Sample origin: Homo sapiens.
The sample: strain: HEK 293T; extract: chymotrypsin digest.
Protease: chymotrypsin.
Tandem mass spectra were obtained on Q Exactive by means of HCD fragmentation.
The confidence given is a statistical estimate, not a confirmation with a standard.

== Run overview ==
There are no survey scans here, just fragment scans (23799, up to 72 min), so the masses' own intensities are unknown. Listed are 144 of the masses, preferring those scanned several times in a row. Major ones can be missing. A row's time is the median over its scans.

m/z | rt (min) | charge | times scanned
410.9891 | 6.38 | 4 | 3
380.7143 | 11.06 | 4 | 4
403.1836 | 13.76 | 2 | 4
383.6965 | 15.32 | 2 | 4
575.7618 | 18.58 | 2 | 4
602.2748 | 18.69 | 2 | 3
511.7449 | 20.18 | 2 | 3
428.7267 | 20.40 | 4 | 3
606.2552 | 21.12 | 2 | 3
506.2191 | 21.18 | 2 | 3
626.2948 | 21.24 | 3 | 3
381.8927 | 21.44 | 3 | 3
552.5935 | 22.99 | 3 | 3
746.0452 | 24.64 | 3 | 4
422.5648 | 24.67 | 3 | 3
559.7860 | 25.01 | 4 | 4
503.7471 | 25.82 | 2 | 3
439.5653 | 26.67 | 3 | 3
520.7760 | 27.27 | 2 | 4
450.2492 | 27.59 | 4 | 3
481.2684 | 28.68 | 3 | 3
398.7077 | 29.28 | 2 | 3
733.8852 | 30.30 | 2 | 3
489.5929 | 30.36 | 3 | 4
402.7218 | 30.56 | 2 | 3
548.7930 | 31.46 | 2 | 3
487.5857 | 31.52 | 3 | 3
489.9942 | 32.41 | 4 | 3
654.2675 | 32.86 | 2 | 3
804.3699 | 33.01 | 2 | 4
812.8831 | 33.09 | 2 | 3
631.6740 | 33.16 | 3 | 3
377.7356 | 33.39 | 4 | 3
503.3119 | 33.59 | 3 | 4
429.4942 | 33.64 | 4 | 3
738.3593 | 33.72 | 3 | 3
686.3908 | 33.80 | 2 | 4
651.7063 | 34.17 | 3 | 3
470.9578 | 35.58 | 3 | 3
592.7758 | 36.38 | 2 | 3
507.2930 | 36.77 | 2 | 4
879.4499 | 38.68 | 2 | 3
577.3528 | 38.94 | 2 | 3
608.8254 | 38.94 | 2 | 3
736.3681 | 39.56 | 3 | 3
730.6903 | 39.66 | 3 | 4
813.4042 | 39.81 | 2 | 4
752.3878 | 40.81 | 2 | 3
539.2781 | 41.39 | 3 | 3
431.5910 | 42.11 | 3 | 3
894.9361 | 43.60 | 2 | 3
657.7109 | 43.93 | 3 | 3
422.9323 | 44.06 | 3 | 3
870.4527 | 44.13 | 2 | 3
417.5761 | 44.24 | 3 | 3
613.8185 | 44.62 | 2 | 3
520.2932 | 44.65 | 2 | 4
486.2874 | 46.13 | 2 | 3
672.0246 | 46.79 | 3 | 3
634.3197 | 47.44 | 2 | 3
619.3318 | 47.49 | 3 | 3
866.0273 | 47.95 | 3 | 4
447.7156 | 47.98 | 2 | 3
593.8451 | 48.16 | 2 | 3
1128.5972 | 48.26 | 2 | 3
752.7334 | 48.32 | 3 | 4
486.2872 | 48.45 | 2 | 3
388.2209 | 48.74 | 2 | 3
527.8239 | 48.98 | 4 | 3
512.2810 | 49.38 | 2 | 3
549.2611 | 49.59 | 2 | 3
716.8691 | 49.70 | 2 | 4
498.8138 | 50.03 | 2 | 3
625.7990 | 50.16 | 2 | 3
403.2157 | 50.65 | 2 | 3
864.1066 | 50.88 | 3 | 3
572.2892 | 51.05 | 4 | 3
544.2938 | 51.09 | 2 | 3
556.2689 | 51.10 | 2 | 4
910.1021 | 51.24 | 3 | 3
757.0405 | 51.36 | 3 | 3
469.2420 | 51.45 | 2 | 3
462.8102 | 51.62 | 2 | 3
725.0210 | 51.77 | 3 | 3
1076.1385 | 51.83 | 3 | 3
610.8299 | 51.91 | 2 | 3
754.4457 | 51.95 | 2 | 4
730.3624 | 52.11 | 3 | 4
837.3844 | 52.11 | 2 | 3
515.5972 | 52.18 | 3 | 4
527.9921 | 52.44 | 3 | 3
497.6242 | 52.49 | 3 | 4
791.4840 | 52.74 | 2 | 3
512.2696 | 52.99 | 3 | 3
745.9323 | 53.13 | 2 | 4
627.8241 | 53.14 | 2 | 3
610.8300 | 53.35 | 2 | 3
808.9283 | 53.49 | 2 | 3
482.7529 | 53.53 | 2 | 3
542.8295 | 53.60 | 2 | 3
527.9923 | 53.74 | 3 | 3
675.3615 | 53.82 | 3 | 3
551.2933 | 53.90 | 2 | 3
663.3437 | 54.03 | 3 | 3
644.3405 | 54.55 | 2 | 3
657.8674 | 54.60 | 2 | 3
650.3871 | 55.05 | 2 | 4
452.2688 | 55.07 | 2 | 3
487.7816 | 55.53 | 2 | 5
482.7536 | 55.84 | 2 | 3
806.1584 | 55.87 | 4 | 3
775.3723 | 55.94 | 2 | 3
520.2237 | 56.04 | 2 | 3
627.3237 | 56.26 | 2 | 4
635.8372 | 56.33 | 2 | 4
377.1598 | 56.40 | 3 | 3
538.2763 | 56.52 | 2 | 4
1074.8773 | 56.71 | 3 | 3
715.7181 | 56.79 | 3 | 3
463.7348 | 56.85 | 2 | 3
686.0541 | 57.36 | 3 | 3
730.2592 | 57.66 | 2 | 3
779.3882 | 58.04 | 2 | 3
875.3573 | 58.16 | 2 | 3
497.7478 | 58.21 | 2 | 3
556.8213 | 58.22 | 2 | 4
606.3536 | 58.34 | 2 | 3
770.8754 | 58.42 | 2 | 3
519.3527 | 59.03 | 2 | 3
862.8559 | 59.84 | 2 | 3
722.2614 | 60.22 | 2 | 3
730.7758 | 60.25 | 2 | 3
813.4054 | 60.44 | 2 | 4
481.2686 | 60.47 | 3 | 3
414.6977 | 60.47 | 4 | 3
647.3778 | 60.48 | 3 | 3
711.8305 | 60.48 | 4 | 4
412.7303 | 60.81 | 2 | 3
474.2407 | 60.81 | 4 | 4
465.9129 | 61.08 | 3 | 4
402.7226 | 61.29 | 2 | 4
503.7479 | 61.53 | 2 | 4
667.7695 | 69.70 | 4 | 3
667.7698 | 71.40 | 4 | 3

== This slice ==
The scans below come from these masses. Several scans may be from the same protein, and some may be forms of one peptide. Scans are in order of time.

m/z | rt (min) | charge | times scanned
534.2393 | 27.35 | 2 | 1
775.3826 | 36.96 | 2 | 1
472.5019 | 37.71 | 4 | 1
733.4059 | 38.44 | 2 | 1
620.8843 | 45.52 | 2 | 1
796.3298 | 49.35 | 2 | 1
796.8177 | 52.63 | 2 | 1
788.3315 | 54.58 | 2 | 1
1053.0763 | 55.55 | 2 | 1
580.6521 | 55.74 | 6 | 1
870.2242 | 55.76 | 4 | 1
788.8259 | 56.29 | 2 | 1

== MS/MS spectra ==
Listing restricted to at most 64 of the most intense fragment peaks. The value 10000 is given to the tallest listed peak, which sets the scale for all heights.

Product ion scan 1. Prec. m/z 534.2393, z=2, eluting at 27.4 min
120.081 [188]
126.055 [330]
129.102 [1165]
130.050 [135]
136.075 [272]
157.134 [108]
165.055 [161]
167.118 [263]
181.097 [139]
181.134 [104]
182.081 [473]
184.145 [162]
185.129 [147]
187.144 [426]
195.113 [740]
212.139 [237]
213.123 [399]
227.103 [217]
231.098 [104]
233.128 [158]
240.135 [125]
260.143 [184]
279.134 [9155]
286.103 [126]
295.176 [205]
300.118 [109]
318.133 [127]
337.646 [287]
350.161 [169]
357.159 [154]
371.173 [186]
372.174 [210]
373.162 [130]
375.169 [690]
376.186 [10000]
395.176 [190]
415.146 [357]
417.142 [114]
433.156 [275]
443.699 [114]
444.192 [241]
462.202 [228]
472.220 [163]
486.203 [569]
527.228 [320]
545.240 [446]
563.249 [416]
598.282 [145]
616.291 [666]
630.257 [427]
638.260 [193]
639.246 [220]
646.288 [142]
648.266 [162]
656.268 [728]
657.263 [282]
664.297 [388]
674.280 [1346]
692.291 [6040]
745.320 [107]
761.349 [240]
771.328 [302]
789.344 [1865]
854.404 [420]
Leading candidate: KMDSTEPPY
Confidence: 99%
Explained peaks: 376.19: y3; 279.13: y2; 692.29: b6; 789.34: b7; 674.28: b6-H2O; 195.11: int(PP); 375.17: b3; 182.08: y1; 545.24: b5-H2O; 563.25: b5; 664.30: a6; 771.33: b7-H2O; 337.65: b6-H2O^2; 433.16: int(DSTE); 136.08: immonium Y; 167.12: int(PP-CO); 444.19: b4-H2O; 761.35: a7; 462.20: b4; 227.10: int(EP); 395.18: b7^2; 260.14: b2; 357.16: b3-H2O; 443.70: b8^2; 231.10: int(TE)

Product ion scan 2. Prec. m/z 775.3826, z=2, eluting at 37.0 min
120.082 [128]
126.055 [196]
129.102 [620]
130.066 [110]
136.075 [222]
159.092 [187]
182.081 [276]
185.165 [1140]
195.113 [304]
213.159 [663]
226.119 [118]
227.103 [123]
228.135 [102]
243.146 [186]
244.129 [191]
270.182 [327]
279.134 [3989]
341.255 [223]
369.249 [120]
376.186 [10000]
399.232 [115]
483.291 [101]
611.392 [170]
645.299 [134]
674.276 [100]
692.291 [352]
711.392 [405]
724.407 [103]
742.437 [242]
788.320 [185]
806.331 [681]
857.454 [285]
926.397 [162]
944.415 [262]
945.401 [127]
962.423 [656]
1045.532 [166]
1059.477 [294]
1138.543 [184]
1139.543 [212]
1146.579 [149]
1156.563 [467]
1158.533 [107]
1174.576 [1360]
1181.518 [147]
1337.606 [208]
Against scan 1, this peptide measures about 482.29 Da heavier. Recurring here: that scan's y1, y2 and y3. Shifted by that mass: scan 1's b3 to 857.45 (b8 here), b5 to 1045.53 (b10 here), b6 to 1174.58 (b11 here).
Leading candidate: IVGVNKMDSTEPPY
Confidence: 99%
Explained peaks: 376.19: y3; 279.13: y2; 1174.58: b11; 185.17: a2; 213.16: b2; 1156.56: b11-H2O; 270.18: b3; 195.11: int(PP); 857.45: b8; 182.08: y1; 341.26: a4; 136.08: immonium Y; 1337.61: y12; 243.15: int(NK); 611.39: b6; 1045.53: b10; 1146.58: a11; 1181.52: y10; 227.10: int(EP); 369.25: b4; 399.23: int(GVNK); 483.29: b5

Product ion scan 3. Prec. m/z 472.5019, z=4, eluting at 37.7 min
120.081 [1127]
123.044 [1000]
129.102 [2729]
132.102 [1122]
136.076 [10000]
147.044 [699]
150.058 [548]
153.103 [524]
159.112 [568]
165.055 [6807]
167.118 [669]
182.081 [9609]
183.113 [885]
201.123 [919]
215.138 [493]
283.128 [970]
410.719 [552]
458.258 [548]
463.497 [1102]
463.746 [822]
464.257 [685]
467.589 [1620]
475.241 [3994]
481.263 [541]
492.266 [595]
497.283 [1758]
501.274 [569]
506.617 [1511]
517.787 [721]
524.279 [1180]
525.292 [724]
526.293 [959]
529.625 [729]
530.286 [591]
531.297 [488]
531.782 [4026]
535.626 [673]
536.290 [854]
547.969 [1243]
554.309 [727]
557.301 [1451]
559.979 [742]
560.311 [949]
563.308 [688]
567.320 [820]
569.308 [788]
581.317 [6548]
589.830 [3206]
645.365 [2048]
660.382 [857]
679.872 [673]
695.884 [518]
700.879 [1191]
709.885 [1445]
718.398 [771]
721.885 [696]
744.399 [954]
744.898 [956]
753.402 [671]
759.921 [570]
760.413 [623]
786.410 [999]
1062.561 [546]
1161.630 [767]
Leading candidate: SQKR(me2)YEEIVKEVSTY
Confidence: 65%
Not ruled out: SQK(me2)RYEEIVKEVSTY (prob. 20%)
Explained peaks for the first candidate: 136.08: immonium Y; 182.08: y1; 581.32: b9^2; 531.78: b8^2; 475.24: b7^2; 645.37: b10^2; 506.62: b12^3; 709.89: b11^2; 700.88: b11-H2O^2; 283.13: y2; 569.31: b14^3; 1161.63: b9; 535.63: b13^3; 410.72: b6^2; 1062.56: b8

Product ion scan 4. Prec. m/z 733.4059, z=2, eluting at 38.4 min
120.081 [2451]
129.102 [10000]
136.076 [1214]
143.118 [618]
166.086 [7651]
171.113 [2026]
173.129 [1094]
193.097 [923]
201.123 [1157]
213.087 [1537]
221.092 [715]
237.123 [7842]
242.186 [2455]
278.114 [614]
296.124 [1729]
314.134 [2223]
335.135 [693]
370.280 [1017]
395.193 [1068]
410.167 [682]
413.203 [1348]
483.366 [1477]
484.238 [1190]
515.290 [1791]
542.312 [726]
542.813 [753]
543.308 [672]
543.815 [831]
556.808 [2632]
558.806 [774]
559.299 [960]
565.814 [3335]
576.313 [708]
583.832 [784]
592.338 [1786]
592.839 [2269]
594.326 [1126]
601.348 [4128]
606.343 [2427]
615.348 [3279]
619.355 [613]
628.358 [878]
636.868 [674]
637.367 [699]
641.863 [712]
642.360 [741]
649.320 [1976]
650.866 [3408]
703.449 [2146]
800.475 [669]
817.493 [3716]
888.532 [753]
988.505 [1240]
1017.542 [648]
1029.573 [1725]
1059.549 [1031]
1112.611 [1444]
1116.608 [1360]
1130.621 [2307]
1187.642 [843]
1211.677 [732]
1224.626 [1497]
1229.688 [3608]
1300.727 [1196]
Leading candidate: IKKIGYNPDTVAF
Confidence: 99%
Explained peaks: 237.12: y2; 166.09: y1; 817.49: b7; 1229.69: b11; 650.87: b12^2; 565.81: b10^2; 615.35: b11^2; 556.81: b10-H2O^2; 242.19: b2; 120.08: immonium F; 606.34: b11-H2O^2; 1130.62: b10; 314.13: int(PDT); 703.45: b6; 171.11: int(IG); 649.32: y6; 515.29: b9^2; 296.12: int(PDT-H2O); 1029.57: b9; 213.09: int(PD); 1224.63: y11; 483.37: b4; 1112.61: b10-H2O; 413.20: int(PDTV); 136.08: immonium Y; 1300.73: b12; 484.24: int(PDTVA); 201.12: int(TV); 173.13: int(TV-CO); 370.28: b3; 193.10: int(GY-CO); 642.36: b12-NH3^2; 1211.68: b11-H2O; 221.09: int(GY); 641.86: b12-H2O^2; 335.14: int(GYN); 143.12: int(IG-CO); 278.11: int(YN)

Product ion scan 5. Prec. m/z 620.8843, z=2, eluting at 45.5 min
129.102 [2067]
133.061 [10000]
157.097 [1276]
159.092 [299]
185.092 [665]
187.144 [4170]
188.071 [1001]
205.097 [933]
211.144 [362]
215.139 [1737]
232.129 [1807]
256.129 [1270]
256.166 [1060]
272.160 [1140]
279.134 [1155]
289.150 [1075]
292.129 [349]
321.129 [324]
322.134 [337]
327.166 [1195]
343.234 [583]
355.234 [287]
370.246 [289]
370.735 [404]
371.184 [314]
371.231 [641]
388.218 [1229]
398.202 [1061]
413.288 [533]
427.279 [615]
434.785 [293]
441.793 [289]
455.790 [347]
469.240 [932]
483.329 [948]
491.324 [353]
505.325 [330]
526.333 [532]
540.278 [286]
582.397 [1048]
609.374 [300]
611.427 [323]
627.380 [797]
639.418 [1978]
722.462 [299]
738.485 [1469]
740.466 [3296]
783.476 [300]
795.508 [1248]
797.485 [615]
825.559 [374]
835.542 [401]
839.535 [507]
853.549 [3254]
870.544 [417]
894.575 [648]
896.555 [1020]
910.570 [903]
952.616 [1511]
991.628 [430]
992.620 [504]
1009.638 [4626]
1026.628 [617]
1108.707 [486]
Leading candidate: TLGVKQLIVGVN
Confidence: 99%
Explained peaks: 133.06: y1; 1009.64: b10; 187.14: a2; 740.47: b7; 853.55: b8; 129.10: int(GV-CO); 232.13: y2; 215.14: b2; 952.62: b9; 157.10: int(GV); 388.22: y4; 272.16: b3; 289.15: y3; 256.17: int(VGV); 483.33: int(KQLI); 627.38: b6; 371.23: b4; 1026.63: y10; 427.28: b8^2; 343.23: a4; 992.62: b10-NH3; 1108.71: b11; 991.63: b10-H2O; 870.54: y8; 370.74: b7^2; 835.54: b8-H2O; 825.56: a8; 505.33: b10^2; 609.37: b6-H2O; 370.25: int(KQL); 355.23: int(QLI)

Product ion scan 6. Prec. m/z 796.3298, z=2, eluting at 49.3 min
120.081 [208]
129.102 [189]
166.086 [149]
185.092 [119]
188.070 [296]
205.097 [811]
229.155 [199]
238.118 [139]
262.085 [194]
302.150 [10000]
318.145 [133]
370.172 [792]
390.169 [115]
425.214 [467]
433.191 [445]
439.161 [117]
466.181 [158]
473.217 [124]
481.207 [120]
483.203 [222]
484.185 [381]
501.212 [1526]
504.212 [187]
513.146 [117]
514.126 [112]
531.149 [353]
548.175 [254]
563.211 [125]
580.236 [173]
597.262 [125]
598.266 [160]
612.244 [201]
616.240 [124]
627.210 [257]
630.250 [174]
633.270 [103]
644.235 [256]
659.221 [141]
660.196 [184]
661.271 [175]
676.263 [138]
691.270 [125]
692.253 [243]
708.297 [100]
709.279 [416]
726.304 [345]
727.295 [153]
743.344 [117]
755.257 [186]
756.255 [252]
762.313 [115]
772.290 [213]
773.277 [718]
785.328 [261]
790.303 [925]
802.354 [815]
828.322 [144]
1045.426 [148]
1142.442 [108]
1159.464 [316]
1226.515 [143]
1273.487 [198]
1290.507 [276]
Leading candidate: NGDNM(ox)LEPSANMPW
Confidence: 99%
Explained peaks: 302.15: y2; 501.21: int(PSANM); 790.30: b7; 802.35: y7; 205.10: y1; 370.17: int(PSAN); 773.28: b7-NH3; 433.19: y3; 531.15: b5-NH3; 726.30: b7-CH4SO; 1159.46: b11; 1290.51: b12; 785.33: y7-NH3; 644.24: b6-NH3; 548.18: b5; 772.29: b7-H2O; 1273.49: b12-NH3; 262.09: int(NM(ox)); 504.21: int(NM(ox)LE); 598.27: int(PSANMP); 1045.43: b10; 1226.52: b12-CH4SO; 597.26: b6-CH4SO; 185.09: int(PS); 390.17: int(M(ox)LE); 762.31: a7; 1142.44: b11-NH3

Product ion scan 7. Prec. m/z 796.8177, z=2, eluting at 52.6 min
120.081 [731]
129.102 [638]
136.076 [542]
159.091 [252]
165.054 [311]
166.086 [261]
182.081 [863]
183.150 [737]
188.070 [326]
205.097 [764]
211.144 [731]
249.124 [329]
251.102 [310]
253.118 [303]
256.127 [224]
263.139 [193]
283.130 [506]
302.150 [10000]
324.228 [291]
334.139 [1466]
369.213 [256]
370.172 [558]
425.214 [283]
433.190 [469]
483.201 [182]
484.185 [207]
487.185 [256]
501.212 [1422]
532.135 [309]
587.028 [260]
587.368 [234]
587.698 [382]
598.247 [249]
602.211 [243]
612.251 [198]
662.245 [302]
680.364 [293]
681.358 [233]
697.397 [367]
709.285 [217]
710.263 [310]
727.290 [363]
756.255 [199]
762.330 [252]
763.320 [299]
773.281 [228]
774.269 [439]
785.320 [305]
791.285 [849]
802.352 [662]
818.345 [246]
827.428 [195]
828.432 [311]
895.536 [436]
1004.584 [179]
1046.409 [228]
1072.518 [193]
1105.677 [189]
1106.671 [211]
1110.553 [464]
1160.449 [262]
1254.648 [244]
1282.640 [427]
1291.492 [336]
Compared with scan 6, the neutral mass is about 0.98 Da heavier. Shared peaks include scan 6's y1, y2, y3 and y7. Moved by the same mass: that scan's b7 to 791.29, b10 to 1046.41, b11 to 1160.45, b12 to 1291.49.
Leading candidate: N(deam)GDNM(ox)LEPSANMPW
Confidence: 55%
Not ruled out: NGDN(deam)M(ox)LEPSANMPW (prob. 25%)
Explained peaks for the first candidate: 302.15: y2; 501.21: int(PSANM); 791.29: b7; 205.10: y1; 802.35: y7; 370.17: int(PSAN); 433.19: y3; 727.29: b7-CH4SO; 1291.49: b12; 532.14: b5-NH3; 785.32: y7-NH3; 662.25: b6; 1160.45: b11; 159.09: immonium W; 598.25: b6-CH4SO; 773.28: b7-H2O; 1046.41: b10; 256.13: int(PSA)

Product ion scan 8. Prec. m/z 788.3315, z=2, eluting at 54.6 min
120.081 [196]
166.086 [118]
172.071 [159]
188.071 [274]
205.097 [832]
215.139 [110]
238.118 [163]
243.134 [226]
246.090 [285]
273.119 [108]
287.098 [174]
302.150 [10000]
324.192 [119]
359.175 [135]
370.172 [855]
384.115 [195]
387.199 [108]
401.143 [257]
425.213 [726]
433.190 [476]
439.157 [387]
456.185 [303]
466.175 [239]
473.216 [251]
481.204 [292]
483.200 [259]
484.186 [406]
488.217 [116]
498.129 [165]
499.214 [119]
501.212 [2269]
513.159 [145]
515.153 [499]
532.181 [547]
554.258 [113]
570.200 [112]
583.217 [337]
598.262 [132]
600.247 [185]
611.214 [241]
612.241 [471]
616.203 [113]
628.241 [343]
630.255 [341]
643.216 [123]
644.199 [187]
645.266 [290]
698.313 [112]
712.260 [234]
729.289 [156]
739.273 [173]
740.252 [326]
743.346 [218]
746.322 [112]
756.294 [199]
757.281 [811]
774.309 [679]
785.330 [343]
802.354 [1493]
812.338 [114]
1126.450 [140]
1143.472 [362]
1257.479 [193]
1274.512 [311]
Against scan 6, this peptide measures about 16.00 Da lighter. The peaks in common include that scan's y1, y2, y3 and y7. Shifted by that mass: that scan's b5 to 532.18, b7 to 774.31, b11 to 1143.47, b12 to 1274.51.
Leading candidate: NGDNMLEPSANMPW
Confidence: 99%
Explained peaks: 302.15: y2; 501.21: int(PSANM); 802.35: y7; 370.17: int(PSAN); 205.10: y1; 757.28: b7-NH3; 774.31: b7; 532.18: b5; 515.15: b5-NH3; 433.19: y3; 1143.47: b11; 628.24: b6-NH3; 785.33: y7-NH3; 1274.51: b12; 645.27: b6; 246.09: int(NM); 401.14: b4; 243.13: int(LE); 756.29: b7-H2O; 384.12: b4-NH3; 1257.48: b12-NH3; 287.10: b3; 172.07: b2; 1126.45: b11-NH3; 359.18: int(NML); 598.26: int(PSANMP); 488.22: int(NMLE); 215.14: int(LE-CO); 273.12: int(SAN)

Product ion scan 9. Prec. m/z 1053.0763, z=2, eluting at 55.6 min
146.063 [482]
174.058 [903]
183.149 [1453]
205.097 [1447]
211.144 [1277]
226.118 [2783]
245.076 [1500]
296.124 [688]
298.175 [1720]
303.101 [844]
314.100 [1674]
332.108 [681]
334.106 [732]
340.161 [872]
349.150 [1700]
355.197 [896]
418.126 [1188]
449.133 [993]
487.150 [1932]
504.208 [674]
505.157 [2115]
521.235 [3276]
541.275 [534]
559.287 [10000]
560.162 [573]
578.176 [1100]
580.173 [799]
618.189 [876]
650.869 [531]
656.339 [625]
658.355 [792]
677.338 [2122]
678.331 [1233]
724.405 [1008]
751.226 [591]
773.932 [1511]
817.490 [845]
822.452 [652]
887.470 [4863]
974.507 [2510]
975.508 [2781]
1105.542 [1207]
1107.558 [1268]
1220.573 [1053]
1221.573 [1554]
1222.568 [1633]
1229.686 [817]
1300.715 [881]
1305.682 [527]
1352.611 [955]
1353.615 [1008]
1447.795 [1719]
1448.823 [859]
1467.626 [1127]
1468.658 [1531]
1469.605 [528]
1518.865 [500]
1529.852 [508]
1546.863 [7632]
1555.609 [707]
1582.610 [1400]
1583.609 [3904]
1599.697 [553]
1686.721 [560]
Compared with scan 4, this peptide measures about 639.34 Da heavier. The peaks in common include scan 4's b7, b11, b12 and b12^2.
Leading candidate: IKKIGYNPDTVAFVPISGW
Confidence: 90%
Explained peaks: 559.29: y5; 1546.86: b14; 298.18: int(PIS); 1447.80: b13; 349.15: y3; 773.93: b14^2; 205.10: y1; 724.41: b13^2; 355.20: int(PISG); 1300.72: b12; 817.49: b7; 1229.69: b11; 658.36: y6; 822.45: b15^2; 541.28: y5-H2O; 650.87: b12^2; 1529.85: b14-NH3; 1518.87: a14

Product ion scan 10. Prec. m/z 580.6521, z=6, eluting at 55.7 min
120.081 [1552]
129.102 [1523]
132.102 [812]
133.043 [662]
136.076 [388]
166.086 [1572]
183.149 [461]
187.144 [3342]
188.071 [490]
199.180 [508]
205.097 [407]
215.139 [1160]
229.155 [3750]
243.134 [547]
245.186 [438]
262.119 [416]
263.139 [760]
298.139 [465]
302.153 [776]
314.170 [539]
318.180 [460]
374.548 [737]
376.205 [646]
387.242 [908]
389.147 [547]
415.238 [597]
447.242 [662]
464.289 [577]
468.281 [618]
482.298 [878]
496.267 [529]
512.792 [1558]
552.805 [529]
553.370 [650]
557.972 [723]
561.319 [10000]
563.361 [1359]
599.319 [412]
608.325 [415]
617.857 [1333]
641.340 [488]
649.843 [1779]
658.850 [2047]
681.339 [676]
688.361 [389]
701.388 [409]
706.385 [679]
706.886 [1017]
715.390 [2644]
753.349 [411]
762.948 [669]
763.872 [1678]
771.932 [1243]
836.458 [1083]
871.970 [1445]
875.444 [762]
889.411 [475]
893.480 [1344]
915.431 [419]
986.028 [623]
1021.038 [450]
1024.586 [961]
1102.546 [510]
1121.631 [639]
Leading candidate: KVTRKDGNASGTTLLEALDC(cam)ILPPTRPTDKPL at M+1
Confidence: 90%
Explained peaks: 561.32: y10^2; 229.16: y2; 187.14: int(TL-CO); 715.39: b14^2; 658.85: b13^2; 649.84: b13-H2O^2; 512.79: y9^2; 871.97: b17^2; 617.86: y11^2; 771.93: b15^2; 215.14: int(TL); 836.46: b16^2; 706.89: b14-H2O^2 13C; 1024.59: y9; 132.10: y1; 374.55: y10^3; 557.97: b16^3; 706.39: b14-H2O^2; 133.04: immonium C(cam); 1121.63: y10; 986.03: b19^2; 389.15: int(LDC(cam)); 243.13: int(LE); 314.17: int(LEA); 552.81: y10-NH3^2; 608.33: b12^2; 599.32: b12-H2O^2

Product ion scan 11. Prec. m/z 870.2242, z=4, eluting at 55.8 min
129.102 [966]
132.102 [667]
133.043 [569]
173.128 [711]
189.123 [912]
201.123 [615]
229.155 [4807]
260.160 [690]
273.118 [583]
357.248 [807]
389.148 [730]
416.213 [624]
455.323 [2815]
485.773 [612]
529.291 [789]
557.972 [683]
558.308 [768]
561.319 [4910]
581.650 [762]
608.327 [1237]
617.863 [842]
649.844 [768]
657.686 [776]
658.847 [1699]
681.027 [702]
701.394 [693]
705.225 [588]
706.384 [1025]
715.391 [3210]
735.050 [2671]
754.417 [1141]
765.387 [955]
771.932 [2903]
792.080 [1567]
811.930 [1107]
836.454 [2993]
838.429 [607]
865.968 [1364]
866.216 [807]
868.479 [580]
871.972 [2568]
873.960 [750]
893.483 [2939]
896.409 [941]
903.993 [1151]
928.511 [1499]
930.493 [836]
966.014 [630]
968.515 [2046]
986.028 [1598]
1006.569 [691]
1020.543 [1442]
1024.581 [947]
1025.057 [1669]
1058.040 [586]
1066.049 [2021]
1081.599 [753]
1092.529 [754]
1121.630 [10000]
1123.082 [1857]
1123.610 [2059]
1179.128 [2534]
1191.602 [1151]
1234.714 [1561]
Leading candidate: KVTRKDGNASGTTLLEALDC(cam)ILPPTRPTDKPL
Confidence: 99%
Explained peaks: 1121.63: y10; 561.32: y10^2; 229.16: y2; 715.39: b14^2; 836.45: b16^2; 771.93: b15^2; 871.97: b17^2; 1179.13: b22^2; 1123.61: y20-NH3^2; 968.52: y17^2; 1066.05: b20^2; 658.85: b13^2; 1025.06: y18^2; 986.03: b19^2; 1234.71: y11; 928.51: b18^2; 865.97: precursor-NH3^4; 608.33: b12^2; 903.99: y16^2; 754.42: y13^2; 811.93: y14^2; 706.38: b14-H2O^2; 1024.58: y9; 617.86: y11^2; 357.25: y3; 866.22: precursor-NH3^4 13C; 529.29: b10^2; 657.69: b19^3; 649.84: b13-H2O^2; 558.31: b16^3 13C; 581.65: b17^3; 1081.60: y19^2; 389.15: int(LDC(cam)); 173.13: int(VT-CO); 1006.57: y9-H2O; 557.97: b16^3; 132.10: y1; 201.12: int(VT); 485.77: b9^2; 273.12: int(NAS); 868.48: y15^2; 133.04: immonium C(cam)

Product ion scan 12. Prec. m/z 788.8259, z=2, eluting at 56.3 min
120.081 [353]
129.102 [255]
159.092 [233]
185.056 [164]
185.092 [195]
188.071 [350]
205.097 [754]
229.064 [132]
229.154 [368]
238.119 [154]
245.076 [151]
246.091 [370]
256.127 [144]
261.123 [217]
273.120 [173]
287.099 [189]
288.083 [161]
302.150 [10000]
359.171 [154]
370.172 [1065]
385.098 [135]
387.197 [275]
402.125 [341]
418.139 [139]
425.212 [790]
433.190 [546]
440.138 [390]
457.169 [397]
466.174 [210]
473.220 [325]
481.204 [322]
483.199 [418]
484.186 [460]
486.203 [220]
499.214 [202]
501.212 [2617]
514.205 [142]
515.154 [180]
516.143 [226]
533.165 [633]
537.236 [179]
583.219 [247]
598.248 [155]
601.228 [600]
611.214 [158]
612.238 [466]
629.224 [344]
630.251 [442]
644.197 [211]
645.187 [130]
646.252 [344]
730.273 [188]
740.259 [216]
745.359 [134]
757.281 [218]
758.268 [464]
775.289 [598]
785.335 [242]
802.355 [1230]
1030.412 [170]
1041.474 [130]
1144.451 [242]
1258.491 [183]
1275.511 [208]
Leading candidate: N(deam)GDNMLEPSANMPW
Confidence: 45%
Not ruled out: NGDN(deam)MLEPSANMPW (prob. 35%)
Explained peaks for the first candidate: 302.15: y2; 501.21: int(PSANM); 802.36: y7; 370.17: int(PSAN); 205.10: y1; 533.17: b5; 775.29: b7; 433.19: y3; 758.27: b7-NH3; 246.09: int(NM); 646.25: b6; 629.22: b6-NH3; 402.13: b4; 1144.45: b11; 785.34: y7-NH3; 159.09: immonium W; 516.14: b5-NH3; 757.28: b7-H2O; 185.09: int(PS); 287.10: int(GDN); 515.15: b5-H2O; 273.12: int(SAN); 1030.41: b10; 288.08: b3; 359.17: int(NML); 238.12: int(PSA-H2O); 256.13: int(PSA); 418.14: int(GDNM); 385.10: b4-NH3

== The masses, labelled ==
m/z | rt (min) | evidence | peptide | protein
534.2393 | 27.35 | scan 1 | KMDSTEPPY | EEF1A1 (or a close relative)
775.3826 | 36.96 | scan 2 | IVGVNKMDSTEPPY | EEF1A1 (or a close relative)
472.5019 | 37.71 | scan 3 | SQKR(me2)YEEIVKEVSTY (site uncertain) | EEF1A1 (or a close relative)
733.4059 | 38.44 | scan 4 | IKKIGYNPDTVAF | EEF1A1 (or a close relative)
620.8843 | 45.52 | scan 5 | TLGVKQLIVGVN | EEF1A1 (or a close relative)
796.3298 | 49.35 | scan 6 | NGDNM(ox)LEPSANMPW | EEF1A1 (or a close relative)
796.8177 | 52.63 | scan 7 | N(deam)GDNM(ox)LEPSANMPW (uncertain) | EEF1A1 (or a close relative), if the peptide is right
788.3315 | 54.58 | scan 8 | NGDNMLEPSANMPW | EEF1A1 (or a close relative)
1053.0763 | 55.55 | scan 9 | IKKIGYNPDTVAFVPISGW | EEF1A1 (or a close relative)
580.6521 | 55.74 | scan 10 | KVTRKDGNASGTTLLEALDC(cam)ILPPTRPTDKPL at M+1 | EEF1A1 (or a close relative)
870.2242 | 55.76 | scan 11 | KVTRKDGNASGTTLLEALDC(cam)ILPPTRPTDKPL | EEF1A1 (or a close relative)
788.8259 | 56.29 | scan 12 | N(deam)GDNMLEPSANMPW (only a guess) | EEF1A1 (or a close relative), if the peptide is right

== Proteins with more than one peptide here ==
- Scans 1, 2, 3, 4, 5, 6, 8, 9, 10 and 11: 8 peptides of Elongation factor 1-alpha 1 (EEF1A1, P68104). These scans cover residues 142-210 and 215-246 of its 462 residues. Each could also come from a close relative. Scans 7 and 12 may belong here too.